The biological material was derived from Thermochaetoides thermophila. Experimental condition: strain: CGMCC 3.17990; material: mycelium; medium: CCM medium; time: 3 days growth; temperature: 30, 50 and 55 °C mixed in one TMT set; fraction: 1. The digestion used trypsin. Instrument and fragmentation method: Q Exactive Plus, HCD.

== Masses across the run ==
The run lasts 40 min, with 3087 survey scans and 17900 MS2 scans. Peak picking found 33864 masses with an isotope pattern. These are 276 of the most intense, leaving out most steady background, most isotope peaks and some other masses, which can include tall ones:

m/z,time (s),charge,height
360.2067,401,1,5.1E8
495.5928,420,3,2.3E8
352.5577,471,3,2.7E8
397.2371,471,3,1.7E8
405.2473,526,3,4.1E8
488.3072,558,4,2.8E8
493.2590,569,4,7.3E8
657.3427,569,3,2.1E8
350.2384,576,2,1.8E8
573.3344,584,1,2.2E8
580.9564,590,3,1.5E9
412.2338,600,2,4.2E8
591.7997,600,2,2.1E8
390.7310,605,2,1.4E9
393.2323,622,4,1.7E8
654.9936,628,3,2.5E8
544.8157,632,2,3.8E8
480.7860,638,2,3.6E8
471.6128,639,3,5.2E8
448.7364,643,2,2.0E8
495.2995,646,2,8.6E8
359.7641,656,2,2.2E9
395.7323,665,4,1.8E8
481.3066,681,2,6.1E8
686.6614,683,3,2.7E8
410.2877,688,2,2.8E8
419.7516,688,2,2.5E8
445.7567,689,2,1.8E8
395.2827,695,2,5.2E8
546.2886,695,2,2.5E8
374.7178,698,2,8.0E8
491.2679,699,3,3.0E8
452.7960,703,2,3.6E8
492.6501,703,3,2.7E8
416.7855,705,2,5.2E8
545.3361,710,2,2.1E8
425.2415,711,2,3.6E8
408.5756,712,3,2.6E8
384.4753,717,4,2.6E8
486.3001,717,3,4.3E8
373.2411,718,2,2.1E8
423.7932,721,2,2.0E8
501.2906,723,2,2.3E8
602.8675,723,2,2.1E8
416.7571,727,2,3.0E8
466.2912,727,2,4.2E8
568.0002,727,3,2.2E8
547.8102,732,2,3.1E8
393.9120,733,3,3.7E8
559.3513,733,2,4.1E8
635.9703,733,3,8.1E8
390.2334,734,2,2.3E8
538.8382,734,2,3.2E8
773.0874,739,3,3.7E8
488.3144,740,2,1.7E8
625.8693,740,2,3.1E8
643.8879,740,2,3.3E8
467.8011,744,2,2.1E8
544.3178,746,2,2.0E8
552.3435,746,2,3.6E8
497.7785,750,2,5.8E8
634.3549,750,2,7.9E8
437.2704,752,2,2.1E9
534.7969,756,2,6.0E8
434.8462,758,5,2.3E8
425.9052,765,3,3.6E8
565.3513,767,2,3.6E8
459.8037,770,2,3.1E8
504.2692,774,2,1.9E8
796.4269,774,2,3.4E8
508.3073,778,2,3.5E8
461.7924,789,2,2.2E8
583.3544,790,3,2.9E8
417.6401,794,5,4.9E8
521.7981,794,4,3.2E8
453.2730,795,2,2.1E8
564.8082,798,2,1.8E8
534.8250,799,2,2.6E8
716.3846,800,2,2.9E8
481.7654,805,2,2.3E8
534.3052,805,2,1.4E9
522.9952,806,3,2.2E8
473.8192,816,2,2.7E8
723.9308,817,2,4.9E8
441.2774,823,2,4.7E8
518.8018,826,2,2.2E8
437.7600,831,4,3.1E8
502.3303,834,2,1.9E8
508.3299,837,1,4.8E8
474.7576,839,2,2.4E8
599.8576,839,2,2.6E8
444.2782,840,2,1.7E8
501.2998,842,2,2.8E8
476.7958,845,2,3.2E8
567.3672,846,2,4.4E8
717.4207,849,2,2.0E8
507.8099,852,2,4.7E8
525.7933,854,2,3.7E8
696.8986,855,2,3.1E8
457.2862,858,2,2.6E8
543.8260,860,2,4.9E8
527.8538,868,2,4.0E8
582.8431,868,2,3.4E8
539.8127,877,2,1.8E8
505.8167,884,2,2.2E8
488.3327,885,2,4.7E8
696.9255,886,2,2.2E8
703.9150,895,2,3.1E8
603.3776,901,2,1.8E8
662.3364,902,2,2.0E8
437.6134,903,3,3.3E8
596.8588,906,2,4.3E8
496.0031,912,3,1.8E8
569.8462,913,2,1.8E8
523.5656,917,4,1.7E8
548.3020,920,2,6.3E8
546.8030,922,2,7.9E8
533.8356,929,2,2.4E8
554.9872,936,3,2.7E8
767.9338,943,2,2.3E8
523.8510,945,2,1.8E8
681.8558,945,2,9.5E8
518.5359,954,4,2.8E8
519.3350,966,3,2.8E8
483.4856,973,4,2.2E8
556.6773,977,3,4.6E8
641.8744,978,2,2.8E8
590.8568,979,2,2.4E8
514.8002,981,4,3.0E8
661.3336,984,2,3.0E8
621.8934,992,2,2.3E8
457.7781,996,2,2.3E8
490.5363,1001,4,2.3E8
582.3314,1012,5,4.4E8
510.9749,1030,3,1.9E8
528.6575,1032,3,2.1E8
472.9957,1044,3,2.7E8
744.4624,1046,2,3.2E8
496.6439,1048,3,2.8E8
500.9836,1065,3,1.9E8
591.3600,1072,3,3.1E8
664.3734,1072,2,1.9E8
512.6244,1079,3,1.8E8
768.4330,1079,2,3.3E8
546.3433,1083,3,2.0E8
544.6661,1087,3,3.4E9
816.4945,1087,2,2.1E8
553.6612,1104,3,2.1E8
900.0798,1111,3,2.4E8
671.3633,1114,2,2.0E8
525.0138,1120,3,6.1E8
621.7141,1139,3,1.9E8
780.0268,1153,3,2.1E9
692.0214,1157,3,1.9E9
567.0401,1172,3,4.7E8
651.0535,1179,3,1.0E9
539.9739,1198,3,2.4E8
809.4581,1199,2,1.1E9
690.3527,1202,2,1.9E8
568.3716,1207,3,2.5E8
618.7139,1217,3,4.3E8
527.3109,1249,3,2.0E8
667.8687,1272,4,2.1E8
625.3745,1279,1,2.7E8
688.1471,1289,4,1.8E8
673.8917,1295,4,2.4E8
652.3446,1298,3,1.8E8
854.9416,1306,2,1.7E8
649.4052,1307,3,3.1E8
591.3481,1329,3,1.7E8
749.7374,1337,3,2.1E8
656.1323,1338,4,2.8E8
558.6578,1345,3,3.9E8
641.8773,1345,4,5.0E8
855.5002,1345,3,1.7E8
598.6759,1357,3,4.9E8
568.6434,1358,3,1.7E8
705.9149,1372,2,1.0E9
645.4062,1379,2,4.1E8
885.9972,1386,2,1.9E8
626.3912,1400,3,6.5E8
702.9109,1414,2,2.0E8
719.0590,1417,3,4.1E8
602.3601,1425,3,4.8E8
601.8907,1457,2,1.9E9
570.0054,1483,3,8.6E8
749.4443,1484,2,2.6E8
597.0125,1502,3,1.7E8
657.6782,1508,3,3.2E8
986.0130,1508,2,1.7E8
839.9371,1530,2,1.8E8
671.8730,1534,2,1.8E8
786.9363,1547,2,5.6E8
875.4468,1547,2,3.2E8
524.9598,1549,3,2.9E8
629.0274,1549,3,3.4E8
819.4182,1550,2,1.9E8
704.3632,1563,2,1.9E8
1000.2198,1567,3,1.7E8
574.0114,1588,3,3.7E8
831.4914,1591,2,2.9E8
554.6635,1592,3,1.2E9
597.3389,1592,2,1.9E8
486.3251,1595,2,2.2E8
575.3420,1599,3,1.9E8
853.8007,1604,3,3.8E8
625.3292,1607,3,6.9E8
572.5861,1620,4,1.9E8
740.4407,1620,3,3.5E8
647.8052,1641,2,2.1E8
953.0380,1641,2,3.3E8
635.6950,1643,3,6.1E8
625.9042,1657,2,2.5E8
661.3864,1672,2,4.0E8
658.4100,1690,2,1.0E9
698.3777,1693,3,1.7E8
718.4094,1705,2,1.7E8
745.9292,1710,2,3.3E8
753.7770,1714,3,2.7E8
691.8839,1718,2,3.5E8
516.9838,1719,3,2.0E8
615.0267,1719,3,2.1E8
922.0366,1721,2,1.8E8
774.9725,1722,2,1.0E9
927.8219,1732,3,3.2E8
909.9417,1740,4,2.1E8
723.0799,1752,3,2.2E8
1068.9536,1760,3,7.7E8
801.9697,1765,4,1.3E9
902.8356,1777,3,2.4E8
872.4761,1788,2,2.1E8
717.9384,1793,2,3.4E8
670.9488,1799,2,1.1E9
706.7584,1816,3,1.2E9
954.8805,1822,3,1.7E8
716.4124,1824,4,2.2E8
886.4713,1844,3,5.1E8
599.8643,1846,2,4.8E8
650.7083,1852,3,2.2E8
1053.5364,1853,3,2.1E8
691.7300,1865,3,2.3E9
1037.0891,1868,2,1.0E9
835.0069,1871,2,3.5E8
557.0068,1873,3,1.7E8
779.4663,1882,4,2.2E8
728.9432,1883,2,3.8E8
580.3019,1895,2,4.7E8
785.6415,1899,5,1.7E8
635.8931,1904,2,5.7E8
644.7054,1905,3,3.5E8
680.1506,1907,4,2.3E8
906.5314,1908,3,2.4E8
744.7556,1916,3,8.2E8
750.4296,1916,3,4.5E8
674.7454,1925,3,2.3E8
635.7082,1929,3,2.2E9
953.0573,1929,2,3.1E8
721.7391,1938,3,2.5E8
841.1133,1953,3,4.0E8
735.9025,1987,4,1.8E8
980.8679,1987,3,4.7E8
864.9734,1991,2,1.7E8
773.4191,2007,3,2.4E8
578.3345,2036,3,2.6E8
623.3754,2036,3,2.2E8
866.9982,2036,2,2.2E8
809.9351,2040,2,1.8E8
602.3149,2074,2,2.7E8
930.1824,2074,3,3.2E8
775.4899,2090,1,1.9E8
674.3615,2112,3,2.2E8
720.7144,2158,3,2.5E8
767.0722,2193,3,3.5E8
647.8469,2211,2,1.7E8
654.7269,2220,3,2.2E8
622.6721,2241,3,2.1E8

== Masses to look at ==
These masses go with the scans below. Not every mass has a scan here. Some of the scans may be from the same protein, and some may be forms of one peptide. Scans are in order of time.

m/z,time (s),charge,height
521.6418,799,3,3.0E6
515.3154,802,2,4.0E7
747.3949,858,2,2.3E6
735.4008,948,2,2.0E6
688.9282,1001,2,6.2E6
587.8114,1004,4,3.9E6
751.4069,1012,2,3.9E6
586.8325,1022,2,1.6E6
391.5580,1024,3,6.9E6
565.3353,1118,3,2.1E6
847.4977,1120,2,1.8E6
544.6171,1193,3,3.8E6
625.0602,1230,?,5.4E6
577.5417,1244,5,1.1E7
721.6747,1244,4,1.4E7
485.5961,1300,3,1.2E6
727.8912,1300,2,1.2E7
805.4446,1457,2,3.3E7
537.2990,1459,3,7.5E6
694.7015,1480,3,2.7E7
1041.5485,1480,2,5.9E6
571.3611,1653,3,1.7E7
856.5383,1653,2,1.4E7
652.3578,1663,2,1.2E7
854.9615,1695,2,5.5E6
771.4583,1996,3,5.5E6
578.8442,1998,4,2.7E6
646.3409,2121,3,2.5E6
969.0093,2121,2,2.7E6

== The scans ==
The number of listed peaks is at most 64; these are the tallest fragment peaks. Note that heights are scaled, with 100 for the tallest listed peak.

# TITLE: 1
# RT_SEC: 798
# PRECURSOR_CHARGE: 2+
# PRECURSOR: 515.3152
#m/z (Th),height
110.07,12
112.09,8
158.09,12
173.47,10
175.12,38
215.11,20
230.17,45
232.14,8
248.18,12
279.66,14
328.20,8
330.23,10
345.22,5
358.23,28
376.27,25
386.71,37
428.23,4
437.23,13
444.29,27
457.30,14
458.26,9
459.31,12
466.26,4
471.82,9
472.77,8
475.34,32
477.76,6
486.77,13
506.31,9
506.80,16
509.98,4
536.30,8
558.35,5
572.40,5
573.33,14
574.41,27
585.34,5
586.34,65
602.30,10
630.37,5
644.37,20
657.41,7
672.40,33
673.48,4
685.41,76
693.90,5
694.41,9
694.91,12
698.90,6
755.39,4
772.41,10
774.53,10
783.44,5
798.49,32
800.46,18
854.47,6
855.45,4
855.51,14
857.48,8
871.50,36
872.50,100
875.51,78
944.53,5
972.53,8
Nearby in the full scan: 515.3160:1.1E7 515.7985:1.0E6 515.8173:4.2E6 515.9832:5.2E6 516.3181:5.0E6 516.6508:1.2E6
Leading candidate: [TMT6plex]-QVEVIGR
Match confidence: confident
Identified fragments: 685.41 b4, 586.34 b3, 230.17 tag ion, 175.12 y1, 672.40 y6, 798.49 b5, 358.23 b1, 444.29 y4, 215.11 y2-17, 506.80 parent-17^2, 855.51 b6, 573.33 y5, 457.30 b2, 158.09 y1-17, 330.23 a1, 506.31 parent-18^2, 328.20 y3-17, 112.09 imm(R-17), 232.14 y2, 657.41 a4, 345.22 y3, 558.35 a3
Looks chimeric with: [TMT6plex]-RGDVDTVVVK[TMT6plex], charge 3, m/z 515.98; its peaks: 376.27 y1, 475.34 y2, 574.41 y3, 673.48 y4, 772.41 b5, 774.53 y5, 972.53 b7

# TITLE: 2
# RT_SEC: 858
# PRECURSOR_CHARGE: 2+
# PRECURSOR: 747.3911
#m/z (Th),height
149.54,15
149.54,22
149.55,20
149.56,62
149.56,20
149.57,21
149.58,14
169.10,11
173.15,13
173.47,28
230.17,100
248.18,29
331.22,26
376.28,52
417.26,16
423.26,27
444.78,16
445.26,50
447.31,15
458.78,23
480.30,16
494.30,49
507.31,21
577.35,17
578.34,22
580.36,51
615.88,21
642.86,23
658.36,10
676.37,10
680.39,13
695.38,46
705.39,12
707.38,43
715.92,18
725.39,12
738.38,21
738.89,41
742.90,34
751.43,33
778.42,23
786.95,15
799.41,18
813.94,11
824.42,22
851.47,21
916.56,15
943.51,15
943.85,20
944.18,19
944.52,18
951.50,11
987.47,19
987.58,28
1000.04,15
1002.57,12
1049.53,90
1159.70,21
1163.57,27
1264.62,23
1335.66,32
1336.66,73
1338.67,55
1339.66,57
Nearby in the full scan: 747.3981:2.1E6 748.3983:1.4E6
Leading candidate: [TMT6plex]-TNPQEGMMK[TMT6plex]
Match confidence: probable
Identified fragments: 230.17 tag ion, 1049.53 y7, 376.28 y1, 445.26 b2, 695.38 y4, 738.89 parent-17^2, 1163.57 y8, 331.22 b1, 824.42 y5, 738.38 parent-18^2, 507.31 y2, 987.47 b7, 799.41 b5, 417.26 a2

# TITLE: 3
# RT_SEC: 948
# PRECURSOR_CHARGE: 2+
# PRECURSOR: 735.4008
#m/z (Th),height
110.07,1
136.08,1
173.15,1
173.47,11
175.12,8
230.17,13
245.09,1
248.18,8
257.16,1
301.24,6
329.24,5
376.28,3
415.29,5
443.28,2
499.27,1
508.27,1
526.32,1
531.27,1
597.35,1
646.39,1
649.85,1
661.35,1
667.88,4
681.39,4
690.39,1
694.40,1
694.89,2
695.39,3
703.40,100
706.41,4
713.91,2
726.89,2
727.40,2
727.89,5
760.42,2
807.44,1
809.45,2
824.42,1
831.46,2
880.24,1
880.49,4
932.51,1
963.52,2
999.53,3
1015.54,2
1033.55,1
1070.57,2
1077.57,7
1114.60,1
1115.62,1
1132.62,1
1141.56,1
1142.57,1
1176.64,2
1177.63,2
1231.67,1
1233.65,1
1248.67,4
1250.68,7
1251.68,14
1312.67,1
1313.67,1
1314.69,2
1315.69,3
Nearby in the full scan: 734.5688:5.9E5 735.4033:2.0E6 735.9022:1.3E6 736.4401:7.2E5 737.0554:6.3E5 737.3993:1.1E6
Leading candidate: [TMT6plex]-VNM[Oxidation]AYATTVVR
Match confidence: confident
Identified fragments: 703.40 parent-64^2, 230.17 tag ion, 175.12 y1, 1077.57 y10-64, 301.24 a1, 329.24 b1, 415.29 a2, 880.49 y8, 809.45 y7, 443.28 b2, 831.46 b6-64, 727.40 parent-17^2+i, 760.42 b5-64, 726.89 parent-17^2, 963.52 y9-64, 597.35 b4-64, 136.08 imm(Y), 824.42 b5, 661.35 b4, 1033.55 b8-64, 932.51 b7-64, 526.32 b3-64, 257.16 y2-17, 1132.62 b9-64, 646.39 y6, 1142.57 y10+i, 1141.56 y10

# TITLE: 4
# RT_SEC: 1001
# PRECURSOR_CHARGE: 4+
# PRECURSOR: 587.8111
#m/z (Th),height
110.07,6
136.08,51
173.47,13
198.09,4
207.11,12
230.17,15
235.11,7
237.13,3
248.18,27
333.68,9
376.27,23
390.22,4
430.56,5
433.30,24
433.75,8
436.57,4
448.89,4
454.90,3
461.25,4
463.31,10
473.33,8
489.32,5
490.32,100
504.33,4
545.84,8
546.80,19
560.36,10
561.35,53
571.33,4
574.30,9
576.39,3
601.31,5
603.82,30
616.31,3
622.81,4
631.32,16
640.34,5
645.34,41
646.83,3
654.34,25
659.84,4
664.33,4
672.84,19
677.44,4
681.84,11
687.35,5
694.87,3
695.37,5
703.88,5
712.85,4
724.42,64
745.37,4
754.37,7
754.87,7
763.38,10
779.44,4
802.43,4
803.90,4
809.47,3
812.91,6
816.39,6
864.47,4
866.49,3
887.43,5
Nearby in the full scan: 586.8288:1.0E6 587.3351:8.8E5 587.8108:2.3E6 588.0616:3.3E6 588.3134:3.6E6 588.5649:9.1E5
Leading candidate: [TMT6plex]-W[Dioxidation]HVTLEGPENTVYAGGK[TMT6plex]
Match confidence: unlikely
Identified fragments: 490.32 y3, 724.42 y5, 561.35 y4, 136.08 imm(Y), 433.30 y2, 376.27 y1, 230.17 tag ion, 207.11 int(YA-28), 763.38 b11^2, 333.68 b3-18^2, 754.87 b11-18^2+i, 235.11 int(YA), 754.37 b11-18^2, 812.91 b12^2, 110.07 imm(H), 712.85 b10^2, 803.90 b12-18^2, 237.13 int(HV)

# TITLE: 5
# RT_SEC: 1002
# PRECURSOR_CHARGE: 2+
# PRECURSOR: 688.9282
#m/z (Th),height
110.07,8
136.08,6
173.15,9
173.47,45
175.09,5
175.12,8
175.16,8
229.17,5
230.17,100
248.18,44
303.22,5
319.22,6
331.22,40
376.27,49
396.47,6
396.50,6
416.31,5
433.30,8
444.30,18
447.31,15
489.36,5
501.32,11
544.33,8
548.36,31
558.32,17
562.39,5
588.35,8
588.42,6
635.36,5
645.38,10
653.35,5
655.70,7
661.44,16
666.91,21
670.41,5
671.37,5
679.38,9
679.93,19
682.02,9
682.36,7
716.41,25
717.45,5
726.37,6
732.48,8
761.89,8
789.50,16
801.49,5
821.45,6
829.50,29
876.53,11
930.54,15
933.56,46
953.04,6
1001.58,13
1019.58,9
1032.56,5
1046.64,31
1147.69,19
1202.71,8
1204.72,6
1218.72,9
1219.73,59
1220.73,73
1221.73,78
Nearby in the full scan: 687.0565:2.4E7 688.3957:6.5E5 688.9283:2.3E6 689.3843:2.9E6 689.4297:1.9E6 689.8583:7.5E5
Leading candidate: [TMT6plex]-TIGSGAITAK[TMT6plex]
Match confidence: confident
Identified fragments: 230.17 tag ion, 376.27 y1, 933.56 y8, 331.22 b1, 1046.64 y9, 548.36 y3, 829.50 b7, 716.41 b6, 679.93 parent-18^2, 444.30 b2, 789.50 y6, 661.44 y4, 930.54 b8, 447.31 y2, 1001.58 b9, 876.53 y7, 501.32 b3, 645.38 b5, 588.35 b4, 732.48 y5, 303.22 a1, 416.31 a2

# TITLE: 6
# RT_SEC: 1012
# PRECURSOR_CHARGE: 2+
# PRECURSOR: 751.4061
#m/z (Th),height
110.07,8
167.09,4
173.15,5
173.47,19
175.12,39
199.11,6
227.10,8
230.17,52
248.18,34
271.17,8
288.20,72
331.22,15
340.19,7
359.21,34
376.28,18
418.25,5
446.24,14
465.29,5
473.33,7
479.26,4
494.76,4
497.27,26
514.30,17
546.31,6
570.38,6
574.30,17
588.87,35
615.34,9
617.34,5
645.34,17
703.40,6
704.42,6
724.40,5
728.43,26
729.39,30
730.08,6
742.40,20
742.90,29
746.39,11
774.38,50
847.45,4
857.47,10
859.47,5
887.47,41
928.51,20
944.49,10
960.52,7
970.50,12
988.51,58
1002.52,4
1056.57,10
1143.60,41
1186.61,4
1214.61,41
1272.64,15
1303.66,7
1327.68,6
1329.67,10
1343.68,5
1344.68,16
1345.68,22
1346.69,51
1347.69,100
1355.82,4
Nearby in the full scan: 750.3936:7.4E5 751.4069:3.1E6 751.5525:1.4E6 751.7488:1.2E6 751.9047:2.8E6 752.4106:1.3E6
Leading candidate: [TMT6plex]-ESQAELTPELR
Match confidence: confident
Identified fragments: 288.20 y2, 988.51 b7, 230.17 tag ion, 774.38 b5, 1143.60 y10, 1214.61 b9, 887.47 b6, 175.12 y1, 359.21 b1, 742.90 parent-17^2, 497.27 y4-17, 728.43 y6, 742.40 parent-18^2, 928.51 y8, 645.34 b4, 514.30 y4, 574.30 b3, 331.22 a1, 446.24 b2, 970.50 b7-18, 746.39 a5, 857.47 y7, 1056.57 y9, 615.34 y5, 271.17 y2-17, 227.10 int(PE), 960.52 a7, 340.19 int(PEL), 1327.68 b10, 199.11 int(TP), 546.31 a3, 418.25 a2, 859.47 a6, 617.34 a4, 1186.61 a9

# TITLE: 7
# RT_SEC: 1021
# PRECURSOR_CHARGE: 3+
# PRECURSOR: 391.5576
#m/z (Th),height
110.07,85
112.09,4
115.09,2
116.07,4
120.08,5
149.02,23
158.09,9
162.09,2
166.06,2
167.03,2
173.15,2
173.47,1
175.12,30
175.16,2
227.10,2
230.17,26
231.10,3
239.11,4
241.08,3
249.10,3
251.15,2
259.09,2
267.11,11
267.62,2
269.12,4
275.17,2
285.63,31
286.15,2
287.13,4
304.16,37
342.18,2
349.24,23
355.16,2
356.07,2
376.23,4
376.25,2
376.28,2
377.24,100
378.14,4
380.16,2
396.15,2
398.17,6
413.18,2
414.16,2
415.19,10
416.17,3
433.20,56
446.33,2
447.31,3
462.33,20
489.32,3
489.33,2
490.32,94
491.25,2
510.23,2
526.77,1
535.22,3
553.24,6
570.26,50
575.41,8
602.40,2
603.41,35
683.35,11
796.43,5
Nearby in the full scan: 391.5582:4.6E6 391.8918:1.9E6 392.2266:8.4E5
Leading candidate: [TMT6plex]-FLLHEER
Match confidence: confident
Identified fragments: 377.24 b1, 490.32 b2, 110.07 imm(H), 433.20 y3, 570.26 y4, 304.16 y2, 603.41 b3, 285.63 y4^2, 175.12 y1, 230.17 tag ion, 349.24 a1, 462.33 a2, 267.11 int(HE), 683.35 y5, 415.19 y3-18, 158.09 y1-17, 575.41 a3, 553.24 y4-17, 120.08 imm(F), 796.43 y6, 239.11 int(HE-28), 378.14 int(HEE-18), 112.09 imm(R-17), 287.13 y2-17, 241.08 int(EE-18), 416.17 y3-17, 249.10 int(HE-18), 231.10 int(EE-28), 251.15 int(LH), 259.09 int(EE), 286.15 y2-18, 396.15 int(HEE), 342.18 y5^2

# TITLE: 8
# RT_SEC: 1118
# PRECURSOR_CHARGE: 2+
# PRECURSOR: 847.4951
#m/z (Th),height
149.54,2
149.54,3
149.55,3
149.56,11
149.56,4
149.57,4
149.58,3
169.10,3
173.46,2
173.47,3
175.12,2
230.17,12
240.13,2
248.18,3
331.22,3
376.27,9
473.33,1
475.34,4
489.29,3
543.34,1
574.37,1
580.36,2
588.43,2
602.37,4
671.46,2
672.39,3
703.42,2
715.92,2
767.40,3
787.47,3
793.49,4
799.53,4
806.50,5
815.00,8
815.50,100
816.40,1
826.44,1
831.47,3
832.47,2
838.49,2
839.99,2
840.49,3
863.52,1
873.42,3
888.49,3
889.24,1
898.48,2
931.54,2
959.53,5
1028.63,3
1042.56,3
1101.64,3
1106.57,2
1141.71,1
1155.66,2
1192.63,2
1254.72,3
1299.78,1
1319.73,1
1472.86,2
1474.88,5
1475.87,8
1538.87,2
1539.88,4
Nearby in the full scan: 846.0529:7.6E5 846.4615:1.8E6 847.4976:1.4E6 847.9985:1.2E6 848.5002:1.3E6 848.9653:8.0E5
Leading candidate: [TMT6plex]-TGTLTQGAM[Oxidation]IVK[TMT6plex]
Match confidence: confident
Identified fragments: 815.50 parent-64^2, 230.17 tag ion, 376.27 y1, 806.50 y5, 959.53 b8, 602.37 b4, 475.34 y2, 799.53 y6-64, 489.29 b3, 831.47 b6, 1254.72 b11-64, 1028.63 y8-64, 331.22 b1, 888.49 b7, 1042.56 b9-64, 588.43 y3, 703.42 b5, 1155.66 b10-64, 838.49 parent-18^2, 1106.57 b9, 671.46 y4-64, 931.54 a8, 1141.71 y9-64, 1299.78 y11-64, 574.37 a4, 863.52 y6

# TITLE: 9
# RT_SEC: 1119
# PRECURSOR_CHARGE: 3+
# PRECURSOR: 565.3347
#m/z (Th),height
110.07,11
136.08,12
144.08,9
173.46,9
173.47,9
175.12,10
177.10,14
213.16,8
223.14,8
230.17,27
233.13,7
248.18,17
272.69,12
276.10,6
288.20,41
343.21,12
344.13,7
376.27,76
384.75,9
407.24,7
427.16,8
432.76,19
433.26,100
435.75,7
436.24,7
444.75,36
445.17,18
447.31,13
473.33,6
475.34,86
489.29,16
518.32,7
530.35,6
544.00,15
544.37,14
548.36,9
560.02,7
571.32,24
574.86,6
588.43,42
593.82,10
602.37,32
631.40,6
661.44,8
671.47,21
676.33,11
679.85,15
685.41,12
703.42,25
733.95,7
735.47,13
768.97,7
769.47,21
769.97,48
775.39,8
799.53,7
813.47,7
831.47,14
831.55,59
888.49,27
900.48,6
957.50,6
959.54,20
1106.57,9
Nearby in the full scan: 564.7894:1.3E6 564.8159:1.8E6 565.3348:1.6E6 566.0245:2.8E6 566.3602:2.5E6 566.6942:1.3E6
Same neutral mass as scan 8, in a different charge state and at about the same time. Shared peaks include scan 8's b5, b6, b7, b8, b9, y1, y2 and y3.
Leading candidate: [TMT6plex]-TGTLTQGAM[Oxidation]IVK[TMT6plex]
Match confidence: confident
Identified fragments: 475.34 y2, 376.27 y1, 588.43 y3, 602.37 b4, 230.17 tag ion, 888.49 b7, 703.42 b5, 671.47 y4-64, 959.54 b8, 489.29 b3, 544.00 parent-64^3, 831.47 b6, 735.47 y4, 685.41 b5-18, 1106.57 b9, 813.47 b6-18, 799.53 y6-64, 276.10 int(GAM[Oxidation])

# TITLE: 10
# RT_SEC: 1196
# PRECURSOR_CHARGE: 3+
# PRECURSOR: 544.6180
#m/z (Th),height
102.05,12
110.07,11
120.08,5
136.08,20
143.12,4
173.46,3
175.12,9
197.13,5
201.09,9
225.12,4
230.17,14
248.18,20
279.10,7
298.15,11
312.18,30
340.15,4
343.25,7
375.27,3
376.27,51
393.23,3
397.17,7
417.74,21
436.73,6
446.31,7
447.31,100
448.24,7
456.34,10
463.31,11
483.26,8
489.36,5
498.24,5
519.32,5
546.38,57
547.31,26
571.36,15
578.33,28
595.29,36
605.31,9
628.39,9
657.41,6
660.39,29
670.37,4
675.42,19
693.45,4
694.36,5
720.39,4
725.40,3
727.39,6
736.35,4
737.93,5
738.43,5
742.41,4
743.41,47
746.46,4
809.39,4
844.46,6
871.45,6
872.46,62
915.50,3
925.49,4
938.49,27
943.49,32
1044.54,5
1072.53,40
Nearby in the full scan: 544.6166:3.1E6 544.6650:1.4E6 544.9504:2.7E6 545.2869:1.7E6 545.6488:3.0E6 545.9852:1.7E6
Leading candidate: [TMT6plex]-MSVIYDVPADHR
Match confidence: confident
Identified fragments: 595.29 y5, 312.18 y2, 660.39 b4, 938.49 b6, 547.31 b3, 136.08 imm(Y), 230.17 tag ion, 298.15 y5^2, 110.07 imm(H), 175.12 y1, 448.24 b2, 694.36 y6, 498.24 y4, 519.32 a3, 809.39 y7

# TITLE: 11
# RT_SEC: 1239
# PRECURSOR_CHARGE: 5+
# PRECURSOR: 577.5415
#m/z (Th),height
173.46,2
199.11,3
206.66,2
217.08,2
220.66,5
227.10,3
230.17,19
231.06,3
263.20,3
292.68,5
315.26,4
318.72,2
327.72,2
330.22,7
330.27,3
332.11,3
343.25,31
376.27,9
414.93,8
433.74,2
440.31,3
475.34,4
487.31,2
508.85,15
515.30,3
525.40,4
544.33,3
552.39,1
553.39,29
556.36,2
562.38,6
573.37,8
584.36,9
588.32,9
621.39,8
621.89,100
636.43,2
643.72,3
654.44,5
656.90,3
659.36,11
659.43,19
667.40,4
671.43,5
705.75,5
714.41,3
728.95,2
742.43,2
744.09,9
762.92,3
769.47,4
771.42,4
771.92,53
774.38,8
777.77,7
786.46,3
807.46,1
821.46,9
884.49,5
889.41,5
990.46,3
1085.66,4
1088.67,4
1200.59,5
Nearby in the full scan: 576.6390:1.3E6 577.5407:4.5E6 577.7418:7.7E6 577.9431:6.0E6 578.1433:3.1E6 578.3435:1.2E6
Leading candidate: [TMT6plex]-LPITDDAK[TMT6plex]DDVPEK[TMT6plex]PSVK[TMT6plex]
Match confidence: confident
Identified fragments: 621.89 y7^2, 771.92 b10^2, 343.25 b1, 553.39 b3, 659.43 y4, 230.17 tag ion, 508.85 y5^2, 659.36 int(DDAK[TMT6plex]), 821.46 b11^2, 376.27 y1, 588.32 int(K[TMT6plex]DD), 744.09 y14^3, 584.36 int(PEK[TMT6plex]), 573.37 y6^2, 414.93 y7^3, 330.22 y4^2, 777.77 y15^3, 562.38 y3, 654.44 b4, 884.49 b6, 705.75 y13^3, 671.43 y8^2, 769.47 b5, 667.40 y12^3, 475.34 y2, 315.26 a1, 525.40 a3, 332.11 int(TDD), 544.33 int(DAK[TMT6plex]), 440.31 b2, 656.90 b8^2, 714.41 b9^2, 762.92 b10-18^2, 227.10 int(PE), 199.11 int(PE-28), 231.06 int(DD), 786.46 y10^2, 643.72 y11^3, 217.08 int(TD), 742.43 b14^3, 636.43 b4-18, 487.31 int(EK[TMT6plex])

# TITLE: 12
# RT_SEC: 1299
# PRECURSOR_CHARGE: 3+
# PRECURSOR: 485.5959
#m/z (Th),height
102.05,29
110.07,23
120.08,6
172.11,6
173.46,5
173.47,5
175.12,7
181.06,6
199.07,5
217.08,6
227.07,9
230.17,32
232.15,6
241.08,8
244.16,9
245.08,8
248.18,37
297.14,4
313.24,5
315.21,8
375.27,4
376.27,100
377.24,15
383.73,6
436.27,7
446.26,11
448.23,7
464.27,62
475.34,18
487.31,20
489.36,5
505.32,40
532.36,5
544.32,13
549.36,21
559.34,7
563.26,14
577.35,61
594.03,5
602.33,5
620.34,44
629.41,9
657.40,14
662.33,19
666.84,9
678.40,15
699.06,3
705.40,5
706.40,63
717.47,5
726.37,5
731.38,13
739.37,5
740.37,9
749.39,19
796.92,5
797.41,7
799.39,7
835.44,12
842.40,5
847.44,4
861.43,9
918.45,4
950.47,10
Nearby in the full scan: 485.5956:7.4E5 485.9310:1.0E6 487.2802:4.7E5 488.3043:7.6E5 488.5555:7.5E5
Leading candidate: [TMT6plex]-FSLEEDEK[TMT6plex]
Match confidence: confident
Identified fragments: 376.27 y1, 706.40 b4, 464.27 b2, 577.35 b3, 620.34 y3, 505.32 y2, 230.17 tag ion, 102.05 imm(E), 549.36 a3, 487.31 y2-18, 749.39 y4, 678.40 a4, 377.24 b1, 731.38 y4-18, 835.44 b5, 446.26 b2-18, 950.47 b6, 227.07 int(ED-18), 244.16 y2-18^2, 245.08 int(ED), 559.34 b3-18, 436.27 a2, 217.08 int(ED-28), 120.08 imm(F), 602.33 y3-18

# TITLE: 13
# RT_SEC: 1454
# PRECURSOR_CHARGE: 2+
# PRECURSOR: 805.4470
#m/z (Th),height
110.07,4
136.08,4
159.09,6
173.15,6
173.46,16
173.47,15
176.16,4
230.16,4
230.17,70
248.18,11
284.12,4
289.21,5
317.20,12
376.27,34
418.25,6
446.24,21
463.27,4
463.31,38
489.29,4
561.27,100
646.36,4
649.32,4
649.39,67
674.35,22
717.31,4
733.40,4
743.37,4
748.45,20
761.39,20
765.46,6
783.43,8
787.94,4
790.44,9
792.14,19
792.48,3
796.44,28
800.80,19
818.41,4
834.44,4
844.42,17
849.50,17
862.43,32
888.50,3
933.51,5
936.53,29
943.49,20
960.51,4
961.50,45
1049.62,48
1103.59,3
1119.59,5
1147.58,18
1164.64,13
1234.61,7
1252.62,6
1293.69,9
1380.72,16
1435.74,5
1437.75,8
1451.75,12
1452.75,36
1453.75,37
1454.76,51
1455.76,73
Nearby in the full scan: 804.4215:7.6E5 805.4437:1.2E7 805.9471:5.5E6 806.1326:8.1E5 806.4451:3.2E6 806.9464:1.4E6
Leading candidate: [TMT6plex]-SEDLSTVWSK[TMT6plex]
Match confidence: confident
Identified fragments: 561.27 b3, 230.17 tag ion, 649.39 y3, 1049.62 y7, 961.50 b7, 463.31 y2, 376.27 y1, 862.43 b6, 936.53 y6, 796.44 parent-18^2, 674.35 b4, 446.24 b2, 748.45 y4, 943.49 b7-18, 761.39 b5, 1147.58 b8, 844.42 b6-18, 849.50 y5, 1164.64 y8, 317.20 b1, 1293.69 y9, 1234.61 b9, 418.25 a2, 159.09 imm(W), 933.51 a7, 1119.59 a8, 289.21 a1, 834.44 a6, 733.40 a5, 743.37 b5-18, 646.36 a4

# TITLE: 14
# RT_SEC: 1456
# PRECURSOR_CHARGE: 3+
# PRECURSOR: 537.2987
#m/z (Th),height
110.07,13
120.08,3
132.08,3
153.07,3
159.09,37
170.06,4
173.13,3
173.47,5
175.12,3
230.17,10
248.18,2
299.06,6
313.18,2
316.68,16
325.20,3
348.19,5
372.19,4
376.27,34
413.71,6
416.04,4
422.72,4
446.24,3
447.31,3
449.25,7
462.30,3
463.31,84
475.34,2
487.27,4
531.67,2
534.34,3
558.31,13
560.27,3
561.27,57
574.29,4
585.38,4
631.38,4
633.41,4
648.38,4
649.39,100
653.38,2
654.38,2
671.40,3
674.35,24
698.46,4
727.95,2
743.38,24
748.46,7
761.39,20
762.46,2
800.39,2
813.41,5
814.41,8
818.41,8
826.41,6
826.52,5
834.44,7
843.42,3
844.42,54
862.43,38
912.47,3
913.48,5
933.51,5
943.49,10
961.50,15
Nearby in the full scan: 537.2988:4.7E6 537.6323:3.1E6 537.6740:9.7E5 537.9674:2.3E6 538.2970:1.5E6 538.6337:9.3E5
Same neutral mass as scan 13, in a different charge state and at about the same time. Shared peaks include that scan's b4, b5, b6, b7, y1, y2, y3 and y4.
Leading candidate: [TMT6plex]-SEDLSTVWSK[TMT6plex]
Match confidence: confident
Identified fragments: 649.39 y3, 463.31 y2, 561.27 b3, 844.42 b6-18, 862.43 b6, 159.09 imm(W), 376.27 y1, 743.38 b5-18, 674.35 b4, 761.39 b5, 316.68 y3-17^2, 961.50 b7, 230.17 tag ion, 943.49 b7-18, 834.44 a6, 748.46 y4, 933.51 a7, 631.38 y3-18, 446.24 b2, 325.20 y3^2
Looks chimeric with: [TMT6plex]-ADAAHVC[Carbamidomethyl]FLFAR, charge 3, m/z 536.28; its peaks: 175.12 y1, 487.27 b3, 558.31 b4, 653.38 y5, 813.41 y6, 912.47 y7

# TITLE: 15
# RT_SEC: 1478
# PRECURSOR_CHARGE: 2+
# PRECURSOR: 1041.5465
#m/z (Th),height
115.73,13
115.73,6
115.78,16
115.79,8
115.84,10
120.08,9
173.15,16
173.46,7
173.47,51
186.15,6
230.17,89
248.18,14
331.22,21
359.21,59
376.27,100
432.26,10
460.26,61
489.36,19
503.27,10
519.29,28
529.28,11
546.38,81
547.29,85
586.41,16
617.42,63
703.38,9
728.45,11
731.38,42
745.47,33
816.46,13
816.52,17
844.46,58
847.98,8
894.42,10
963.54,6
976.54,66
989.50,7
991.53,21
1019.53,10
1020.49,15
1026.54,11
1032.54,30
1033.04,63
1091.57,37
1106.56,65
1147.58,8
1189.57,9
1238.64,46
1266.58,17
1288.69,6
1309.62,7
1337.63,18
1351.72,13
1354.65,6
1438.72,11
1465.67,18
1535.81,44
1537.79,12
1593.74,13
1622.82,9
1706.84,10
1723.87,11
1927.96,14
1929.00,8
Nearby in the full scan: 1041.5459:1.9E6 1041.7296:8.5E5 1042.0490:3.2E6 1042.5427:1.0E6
Leading candidate: [TMT6plex]-ETSPSIFDC[Carbamidomethyl]AQAGIK[TMT6plex]
Match confidence: confident
Identified fragments: 376.27 y1, 230.17 tag ion, 547.29 b3, 546.38 y3, 976.54 y7, 1106.56 b8, 1033.04 parent-17^2, 617.42 y4, 460.26 b2, 359.21 b1, 844.46 b6, 1238.64 y9, 1535.81 y12, 731.38 b5, 1091.57 y8, 745.47 y5, 1032.54 parent-18^2, 519.29 a3, 991.53 b7, 331.22 a1, 489.36 y2, 1465.67 b11, 1337.63 b10, 816.52 y6, 1266.58 b9, 816.46 a6, 1351.72 y10, 1593.74 b13, 529.28 b3-18, 728.45 y5-17, 1723.87 y14, 432.26 a2, 703.38 a5, 120.08 imm(F), 1622.82 y13, 1309.62 a10, 963.54 a7

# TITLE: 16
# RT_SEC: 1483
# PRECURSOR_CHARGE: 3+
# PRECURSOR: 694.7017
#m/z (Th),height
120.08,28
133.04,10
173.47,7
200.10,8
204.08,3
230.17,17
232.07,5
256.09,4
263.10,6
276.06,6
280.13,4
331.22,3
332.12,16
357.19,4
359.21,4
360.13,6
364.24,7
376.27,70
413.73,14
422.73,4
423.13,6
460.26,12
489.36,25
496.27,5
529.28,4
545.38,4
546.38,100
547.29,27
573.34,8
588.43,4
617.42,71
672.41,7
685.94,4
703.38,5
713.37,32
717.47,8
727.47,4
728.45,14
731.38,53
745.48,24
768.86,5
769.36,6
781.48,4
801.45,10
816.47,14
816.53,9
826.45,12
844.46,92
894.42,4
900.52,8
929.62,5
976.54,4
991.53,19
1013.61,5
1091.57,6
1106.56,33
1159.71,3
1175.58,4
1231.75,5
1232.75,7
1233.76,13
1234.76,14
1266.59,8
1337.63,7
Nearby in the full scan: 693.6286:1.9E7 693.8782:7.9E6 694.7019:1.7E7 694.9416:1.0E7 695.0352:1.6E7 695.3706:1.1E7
Same neutral mass as scan 15, in a different charge state and at about the same time. Recurring here: scan 15's b10, y1, y2, y3, y4, y5, y7 and y8.
Leading candidate: [TMT6plex]-ETSPSIFDC[Carbamidomethyl]AQAGIK[TMT6plex]
Match confidence: confident
Identified fragments: 546.38 y3, 844.46 b6, 617.42 y4, 376.27 y1, 731.38 b5, 1106.56 b8, 713.37 b5-18, 120.08 imm(F), 547.29 b3, 489.36 y2, 745.48 y5, 991.53 b7, 230.17 tag ion, 728.45 y5-17, 816.47 a6, 826.45 b6-18, 460.26 b2, 133.04 imm(C(cam)), 1266.59 b9, 200.10 int(AQ), 1337.63 b10, 263.10 int(FD), 276.06 int(DC[Carbamidomethyl]), 360.13 int(C[Carbamidomethyl]AQ), 1091.57 y8, 423.13 int(FDC[Carbamidomethyl]), 232.07 int(C[Carbamidomethyl]A), 703.38 a5, 529.28 b3-18, 976.54 y7, 359.21 b1, 204.08 int(C[Carbamidomethyl]A-28), 331.22 a1

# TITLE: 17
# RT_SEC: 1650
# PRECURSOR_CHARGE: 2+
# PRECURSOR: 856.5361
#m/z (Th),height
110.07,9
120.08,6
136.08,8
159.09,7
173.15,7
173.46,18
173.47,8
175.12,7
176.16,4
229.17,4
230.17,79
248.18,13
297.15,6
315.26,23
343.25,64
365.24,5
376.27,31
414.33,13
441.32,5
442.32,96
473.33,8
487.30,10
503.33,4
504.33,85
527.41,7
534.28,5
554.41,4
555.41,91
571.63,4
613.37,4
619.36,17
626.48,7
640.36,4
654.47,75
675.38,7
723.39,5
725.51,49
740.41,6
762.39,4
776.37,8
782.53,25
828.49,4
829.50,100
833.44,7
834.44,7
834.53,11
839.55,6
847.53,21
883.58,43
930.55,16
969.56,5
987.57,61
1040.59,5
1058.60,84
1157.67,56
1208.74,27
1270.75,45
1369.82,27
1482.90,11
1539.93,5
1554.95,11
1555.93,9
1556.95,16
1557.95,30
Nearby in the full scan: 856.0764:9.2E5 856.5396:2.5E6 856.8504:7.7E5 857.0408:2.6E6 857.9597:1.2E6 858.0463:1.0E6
Leading candidate: [TMT6plex]-LVIVAGTPLDQK[TMT6plex]
Match confidence: confident
Identified fragments: 829.50 y5, 442.32 b2, 555.41 b3, 504.33 y2, 1058.60 y8, 230.17 tag ion, 654.47 b4, 343.25 b1, 987.57 y7, 1157.67 y9, 725.51 b5, 1270.75 y10, 883.58 b7, 376.27 y1, 1369.82 y11, 1208.74 b10, 782.53 b6, 315.26 a1, 847.53 parent-18^2, 619.36 y3, 930.55 y6, 414.33 a2, 487.30 y2-17, 527.41 a3, 626.48 a4, 1040.59 y8-18, 969.56 y7-18

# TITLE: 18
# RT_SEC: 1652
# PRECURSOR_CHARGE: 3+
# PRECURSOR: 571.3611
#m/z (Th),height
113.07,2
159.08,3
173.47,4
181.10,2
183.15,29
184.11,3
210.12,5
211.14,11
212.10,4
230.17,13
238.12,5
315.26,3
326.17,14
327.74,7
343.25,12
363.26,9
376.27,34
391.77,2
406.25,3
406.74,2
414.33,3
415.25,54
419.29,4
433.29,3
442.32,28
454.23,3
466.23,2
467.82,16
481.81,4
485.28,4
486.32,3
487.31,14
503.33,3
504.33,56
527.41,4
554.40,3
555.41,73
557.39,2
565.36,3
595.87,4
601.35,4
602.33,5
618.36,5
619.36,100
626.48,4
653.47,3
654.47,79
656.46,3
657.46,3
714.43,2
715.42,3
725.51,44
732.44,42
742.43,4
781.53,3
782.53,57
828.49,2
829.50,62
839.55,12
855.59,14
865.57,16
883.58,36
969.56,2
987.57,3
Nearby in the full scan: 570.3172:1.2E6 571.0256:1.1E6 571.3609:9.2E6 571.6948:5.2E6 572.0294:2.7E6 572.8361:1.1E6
Same neutral mass as scan 17, at another charge and at about the same time. The peaks in common include that scan's b5, b6, b7, y1, y2, y3, y5 and y7.
Leading candidate: [TMT6plex]-LVIVAGTPLDQK[TMT6plex]
Match confidence: confident
Identified fragments: 619.36 y3, 654.47 b4, 555.41 b3, 829.50 y5, 782.53 b6, 504.33 y2, 415.25 y5^2, 725.51 b5, 732.44 y4, 883.58 b7, 376.27 y1, 183.15 int(PL-28), 442.32 b2, 865.57 b7-18, 487.31 y2-17, 326.17 int(PLD), 855.59 a7, 230.17 tag ion, 343.25 b1, 211.14 int(PL), 602.33 y3-17, 527.41 a3, 626.48 a4, 485.28 y7-18^2, 601.35 y3-18, 406.25 y5-18^2, 486.32 y2-18, 987.57 y7, 454.23 int(PLDQ), 715.42 y4-17, 565.36 parent-18^3, 159.08 int(GT), 315.26 a1, 414.33 a2, 969.56 y7-18, 406.74 y5-17^2, 714.43 y4-18

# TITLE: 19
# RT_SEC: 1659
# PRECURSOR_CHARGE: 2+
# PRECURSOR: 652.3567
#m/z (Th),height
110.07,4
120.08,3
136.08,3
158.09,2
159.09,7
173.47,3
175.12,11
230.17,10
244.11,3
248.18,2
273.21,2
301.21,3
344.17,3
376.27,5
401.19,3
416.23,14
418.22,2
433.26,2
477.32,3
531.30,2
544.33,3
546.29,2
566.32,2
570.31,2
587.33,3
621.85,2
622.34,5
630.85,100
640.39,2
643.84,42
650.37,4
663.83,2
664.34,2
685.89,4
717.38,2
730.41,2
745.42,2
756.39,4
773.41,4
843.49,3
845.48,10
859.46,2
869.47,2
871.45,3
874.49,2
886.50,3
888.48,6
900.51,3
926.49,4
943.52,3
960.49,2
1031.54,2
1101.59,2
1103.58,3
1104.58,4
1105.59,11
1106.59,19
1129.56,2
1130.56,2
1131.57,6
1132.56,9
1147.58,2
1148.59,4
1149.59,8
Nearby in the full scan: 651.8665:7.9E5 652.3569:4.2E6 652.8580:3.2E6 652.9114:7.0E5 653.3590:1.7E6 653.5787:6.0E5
Leading candidate: [TMT6plex]-GENIRSGWR
Match confidence: possible
Identified fragments: 643.84 parent-17^2, 416.23 b2, 175.12 y1, 230.17 tag ion, 159.09 imm(W), 888.48 y7, 926.49 b7-17, 943.52 b7, 886.50 b6, 401.19 y3-17, 344.17 y2-17, 871.45 y7-17, 869.47 b6-17, 158.09 y1-17, 418.22 y3

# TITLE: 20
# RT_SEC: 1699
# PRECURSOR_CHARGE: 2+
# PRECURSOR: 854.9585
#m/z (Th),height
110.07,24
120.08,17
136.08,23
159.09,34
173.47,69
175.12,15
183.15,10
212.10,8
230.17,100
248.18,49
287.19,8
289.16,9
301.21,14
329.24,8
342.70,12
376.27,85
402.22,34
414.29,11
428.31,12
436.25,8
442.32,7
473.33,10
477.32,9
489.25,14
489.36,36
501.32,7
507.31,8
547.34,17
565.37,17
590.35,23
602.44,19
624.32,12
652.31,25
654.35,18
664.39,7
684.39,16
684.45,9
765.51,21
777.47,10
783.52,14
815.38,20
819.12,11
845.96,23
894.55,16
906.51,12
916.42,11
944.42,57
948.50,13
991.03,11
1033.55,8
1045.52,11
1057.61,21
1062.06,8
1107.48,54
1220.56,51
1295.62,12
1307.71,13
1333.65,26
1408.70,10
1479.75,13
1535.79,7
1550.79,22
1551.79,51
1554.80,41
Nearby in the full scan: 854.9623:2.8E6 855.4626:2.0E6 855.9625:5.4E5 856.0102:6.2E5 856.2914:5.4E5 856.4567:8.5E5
Leading candidate: [TMT6plex]-GDSYYEYLIK[TMT6plex]
Match confidence: confident
Identified fragments: 230.17 tag ion, 376.27 y1, 944.42 b6, 1107.48 b7, 1220.56 b8, 489.36 y2, 402.22 b2, 1333.65 b9, 652.31 b4, 845.96 parent-18^2, 136.08 imm(Y), 1057.61 y6, 765.51 y4, 815.38 b5, 602.44 y3, 894.55 y5, 489.25 b3, 1307.71 y8, 624.32 a4, 916.42 a6, 287.19 b1

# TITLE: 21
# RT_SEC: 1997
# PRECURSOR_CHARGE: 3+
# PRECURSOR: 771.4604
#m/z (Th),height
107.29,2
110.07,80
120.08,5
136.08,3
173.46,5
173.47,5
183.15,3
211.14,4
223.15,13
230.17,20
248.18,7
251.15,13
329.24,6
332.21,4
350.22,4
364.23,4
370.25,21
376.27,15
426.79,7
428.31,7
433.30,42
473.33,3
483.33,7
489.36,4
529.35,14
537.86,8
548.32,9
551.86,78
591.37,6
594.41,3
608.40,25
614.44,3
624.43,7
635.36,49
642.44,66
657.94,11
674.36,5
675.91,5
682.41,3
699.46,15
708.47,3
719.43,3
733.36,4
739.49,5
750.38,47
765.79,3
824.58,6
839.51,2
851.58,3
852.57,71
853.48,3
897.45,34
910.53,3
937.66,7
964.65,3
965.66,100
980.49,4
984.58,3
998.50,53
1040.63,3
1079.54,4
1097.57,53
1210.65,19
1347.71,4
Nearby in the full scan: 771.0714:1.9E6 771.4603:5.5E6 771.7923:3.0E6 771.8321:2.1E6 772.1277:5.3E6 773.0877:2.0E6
Leading candidate: [TMT6plex]-VVTLPIIHIVTFN[Deamidated]SDGK[TMT6plex]
Match confidence: confident
Identified fragments: 965.66 b7, 110.07 imm(H), 551.86 b8^2, 852.57 b6, 642.44 b4, 998.50 y7, 1097.57 y8, 635.36 y4, 750.38 y5, 433.30 y2, 897.45 y6, 608.40 b9^2, 230.17 tag ion, 1210.65 y9, 376.27 y1, 699.46 b11-18^2, 529.35 b3, 251.15 int(IH), 223.15 int(IH-28), 657.94 b10^2, 548.32 y3, 428.31 b2, 624.43 b4-18, 937.66 a7, 824.58 a6, 329.24 b1, 120.08 imm(F), 739.49 b5, 674.36 y10^2, 1347.71 y10, 980.49 y7-18, 364.23 int(IIH), 350.22 int(HIV), 211.14 int(LP), 733.36 y5-17, 614.44 a4, 708.47 b11^2, 183.15 int(LP-28), 765.79 parent-17^3, 839.51 b13^2

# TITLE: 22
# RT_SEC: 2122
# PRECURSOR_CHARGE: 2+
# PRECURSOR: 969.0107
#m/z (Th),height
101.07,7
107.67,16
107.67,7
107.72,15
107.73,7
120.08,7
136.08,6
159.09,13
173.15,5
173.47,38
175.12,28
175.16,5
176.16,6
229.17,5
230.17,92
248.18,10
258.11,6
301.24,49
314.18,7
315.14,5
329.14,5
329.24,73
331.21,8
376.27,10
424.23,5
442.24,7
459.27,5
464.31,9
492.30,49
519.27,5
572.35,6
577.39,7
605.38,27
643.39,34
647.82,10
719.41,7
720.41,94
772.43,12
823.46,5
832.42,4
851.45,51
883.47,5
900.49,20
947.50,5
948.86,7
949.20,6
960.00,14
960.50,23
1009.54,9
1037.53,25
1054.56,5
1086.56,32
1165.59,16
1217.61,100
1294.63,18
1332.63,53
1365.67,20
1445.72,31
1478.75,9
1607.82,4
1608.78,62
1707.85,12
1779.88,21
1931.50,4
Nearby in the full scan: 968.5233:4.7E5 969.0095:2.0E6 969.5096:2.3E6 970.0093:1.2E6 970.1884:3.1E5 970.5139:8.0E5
Leading candidate: [TMT6plex]-VYLDMWQEALQGVR
Match confidence: confident
Identified fragments: 1217.61 y10, 720.41 b4, 230.17 tag ion, 329.24 b1, 1608.78 y13, 1332.63 y11, 851.45 b5, 301.24 a1, 492.30 b2, 643.39 y6, 1086.56 y9, 1445.72 y12, 175.12 y1, 605.38 b3, 1037.53 b6, 960.50 parent-17^2, 1365.67 b9, 900.49 y8, 1294.63 b8, 1165.59 b7, 960.00 parent-18^2, 159.09 imm(W), 772.43 y7, 1009.54 a6, 464.31 a2, 1478.75 b10, 331.21 y3, 577.39 a3, 314.18 y3-17, 101.07 imm(Q), 442.24 y4-17, 572.35 y5, 136.08 imm(Y), 258.11 int(QE), 459.27 y4, 823.46 a5, 315.14 int(WQ), 329.14 int(QEA), 883.47 y8-17

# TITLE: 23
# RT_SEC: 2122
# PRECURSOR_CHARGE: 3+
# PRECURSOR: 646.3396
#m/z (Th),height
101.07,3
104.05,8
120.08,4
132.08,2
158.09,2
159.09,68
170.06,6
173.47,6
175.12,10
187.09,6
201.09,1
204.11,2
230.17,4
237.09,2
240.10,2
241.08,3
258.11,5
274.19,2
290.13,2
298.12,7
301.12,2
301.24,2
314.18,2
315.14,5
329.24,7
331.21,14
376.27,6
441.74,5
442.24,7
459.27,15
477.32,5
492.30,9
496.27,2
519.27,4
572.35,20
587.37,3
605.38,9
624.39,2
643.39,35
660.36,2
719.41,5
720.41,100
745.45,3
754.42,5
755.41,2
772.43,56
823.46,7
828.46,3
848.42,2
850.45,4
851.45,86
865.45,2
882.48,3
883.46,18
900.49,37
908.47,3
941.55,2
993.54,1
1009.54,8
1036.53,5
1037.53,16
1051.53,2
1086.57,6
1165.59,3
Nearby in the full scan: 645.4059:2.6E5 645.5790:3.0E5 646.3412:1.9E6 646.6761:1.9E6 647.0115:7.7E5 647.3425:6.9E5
The same neutral mass as scan 22, at another charge and at about the same time. The peaks in common include scan 22's y1, y3, y4, y5, y6, y7, y8 and y9.
Leading candidate: [TMT6plex]-VYLDMWQEALQGVR
Match confidence: confident
Identified fragments: 720.41 b4, 851.45 b5, 159.09 imm(W), 772.43 y7, 900.49 y8, 643.39 y6, 572.35 y5, 883.46 y8-17, 1037.53 b6, 459.27 y4, 331.21 y3, 175.12 y1, 492.30 b2, 605.38 b3, 104.05 imm(M), 1009.54 a6, 329.24 b1, 442.24 y4-17, 823.46 a5, 1086.57 y9, 441.74 y8-18^2, 258.11 int(QE), 754.42 y7-18, 315.14 int(WQ), 230.17 tag ion, 882.48 y8-18, 1165.59 b7, 587.37 b3-18, 101.07 imm(Q), 158.09 y1-17, 274.19 y2, 301.24 a1, 240.10 int(QE-18), 314.18 y3-17, 201.09 int(EA)

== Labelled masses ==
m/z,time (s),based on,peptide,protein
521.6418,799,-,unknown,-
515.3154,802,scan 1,[TMT6plex]-QVEVIGR,Uncharacterized protein (G0SBM1)
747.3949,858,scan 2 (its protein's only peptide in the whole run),[TMT6plex]-TNPQEGMMK[TMT6plex],Putative heat shock protein (G0RY37) (rests on one peptide)
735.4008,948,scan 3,[TMT6plex]-VNM[Oxidation]AYATTVVR,P-type Na(+) transporter (G0S451)
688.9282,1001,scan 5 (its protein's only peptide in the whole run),[TMT6plex]-TIGSGAITAK[TMT6plex],NAD-dependent histone deacetylase-like protein (G0SAN3) (rests on one peptide)
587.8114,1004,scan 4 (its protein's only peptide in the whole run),[TMT6plex]-W[Dioxidation]HVTLEGPENTVYAGGK[TMT6plex] (only a guess),"Histone transcription regulator 3 homolog (G0S723), if the peptide is right (rests on one peptide)"
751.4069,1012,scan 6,[TMT6plex]-ESQAELTPELR,P-type Na(+) transporter (G0S451)
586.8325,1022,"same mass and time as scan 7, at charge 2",[TMT6plex]-FLLHEER,SEC7 domain-containing protein (G0S4X5)
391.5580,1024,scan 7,[TMT6plex]-FLLHEER,SEC7 domain-containing protein (G0S4X5)
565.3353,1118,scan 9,[TMT6plex]-TGTLTQGAM[Oxidation]IVK[TMT6plex],P-type Na(+) transporter (G0S451)
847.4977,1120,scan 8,[TMT6plex]-TGTLTQGAM[Oxidation]IVK[TMT6plex],P-type Na(+) transporter (G0S451)
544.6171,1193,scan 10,[TMT6plex]-MSVIYDVPADHR,P-type Na(+) transporter (G0S451)
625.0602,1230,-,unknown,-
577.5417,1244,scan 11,[TMT6plex]-LPITDDAK[TMT6plex]DDVPEK[TMT6plex]PSVK[TMT6plex],Uncharacterized protein (G0SBM1)
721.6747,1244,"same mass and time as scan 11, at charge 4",[TMT6plex]-LPITDDAK[TMT6plex]DDVPEK[TMT6plex]PSVK[TMT6plex],Uncharacterized protein (G0SBM1)
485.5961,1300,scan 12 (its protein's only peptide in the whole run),[TMT6plex]-FSLEEDEK[TMT6plex],Nucleosome assembly protein (G0SFA2) (rests on one peptide)
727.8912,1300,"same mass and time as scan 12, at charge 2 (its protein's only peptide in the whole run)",[TMT6plex]-FSLEEDEK[TMT6plex],Nucleosome assembly protein (G0SFA2) (rests on one peptide)
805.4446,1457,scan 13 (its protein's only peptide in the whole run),[TMT6plex]-SEDLSTVWSK[TMT6plex],Eukaryotic translation initiation factor 2A (G0S2J1) (rests on one peptide)
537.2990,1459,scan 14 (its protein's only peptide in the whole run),[TMT6plex]-SEDLSTVWSK[TMT6plex],Eukaryotic translation initiation factor 2A (G0S2J1) (rests on one peptide)
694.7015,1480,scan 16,[TMT6plex]-ETSPSIFDC[Carbamidomethyl]AQAGIK[TMT6plex],P-type Na(+) transporter (G0S451)
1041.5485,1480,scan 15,[TMT6plex]-ETSPSIFDC[Carbamidomethyl]AQAGIK[TMT6plex],P-type Na(+) transporter (G0S451)
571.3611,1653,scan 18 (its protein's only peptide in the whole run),[TMT6plex]-LVIVAGTPLDQK[TMT6plex],Pirin-like protein (G0RXY5) (rests on one peptide)
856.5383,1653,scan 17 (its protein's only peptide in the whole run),[TMT6plex]-LVIVAGTPLDQK[TMT6plex],Pirin-like protein (G0RXY5) (rests on one peptide)
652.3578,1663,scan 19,[TMT6plex]-GENIRSGWR (only a guess),"SEC7 domain-containing protein (G0S4X5), if the peptide is right"
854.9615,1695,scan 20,[TMT6plex]-GDSYYEYLIK[TMT6plex],"alpha-1,2-Mannosidase (G0SBM0)"
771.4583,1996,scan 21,[TMT6plex]-VVTLPIIHIVTFN[Deamidated]SDGK[TMT6plex],Uncharacterized protein (G0SBM1)
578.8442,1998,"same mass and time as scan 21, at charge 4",[TMT6plex]-VVTLPIIHIVTFN[Deamidated]SDGK[TMT6plex],Uncharacterized protein (G0SBM1)
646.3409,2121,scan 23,[TMT6plex]-VYLDMWQEALQGVR,"alpha-1,2-Mannosidase (G0SBM0)"
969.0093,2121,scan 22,[TMT6plex]-VYLDMWQEALQGVR,"alpha-1,2-Mannosidase (G0SBM0)"

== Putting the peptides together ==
- Scans 1, 11 and 21: 3 peptides of Uncharacterized protein (CTHT_0054070, G0SBM1, Chaetomium thermophilum). These scans cover residues 98-114, 130-136 and 448-465 of its 582 residues.
- Scans 3, 6, 8, 9, 10, 15 and 16: 5 peptides of P-type Na(+) transporter (CTHT_0030720, G0S451, Chaetomium thermophilum). These scans cover residues 207-217, 380-391, 461-471, 539-550 and 678-692 of its 1158 residues.
- Scans 20, 22 and 23: 2 peptides of alpha-1,2-Mannosidase (CTHT_0054060, G0SBM0, Chaetomium thermophilum). These scans cover residues 492-501 and 512-525 of its 1512 residues.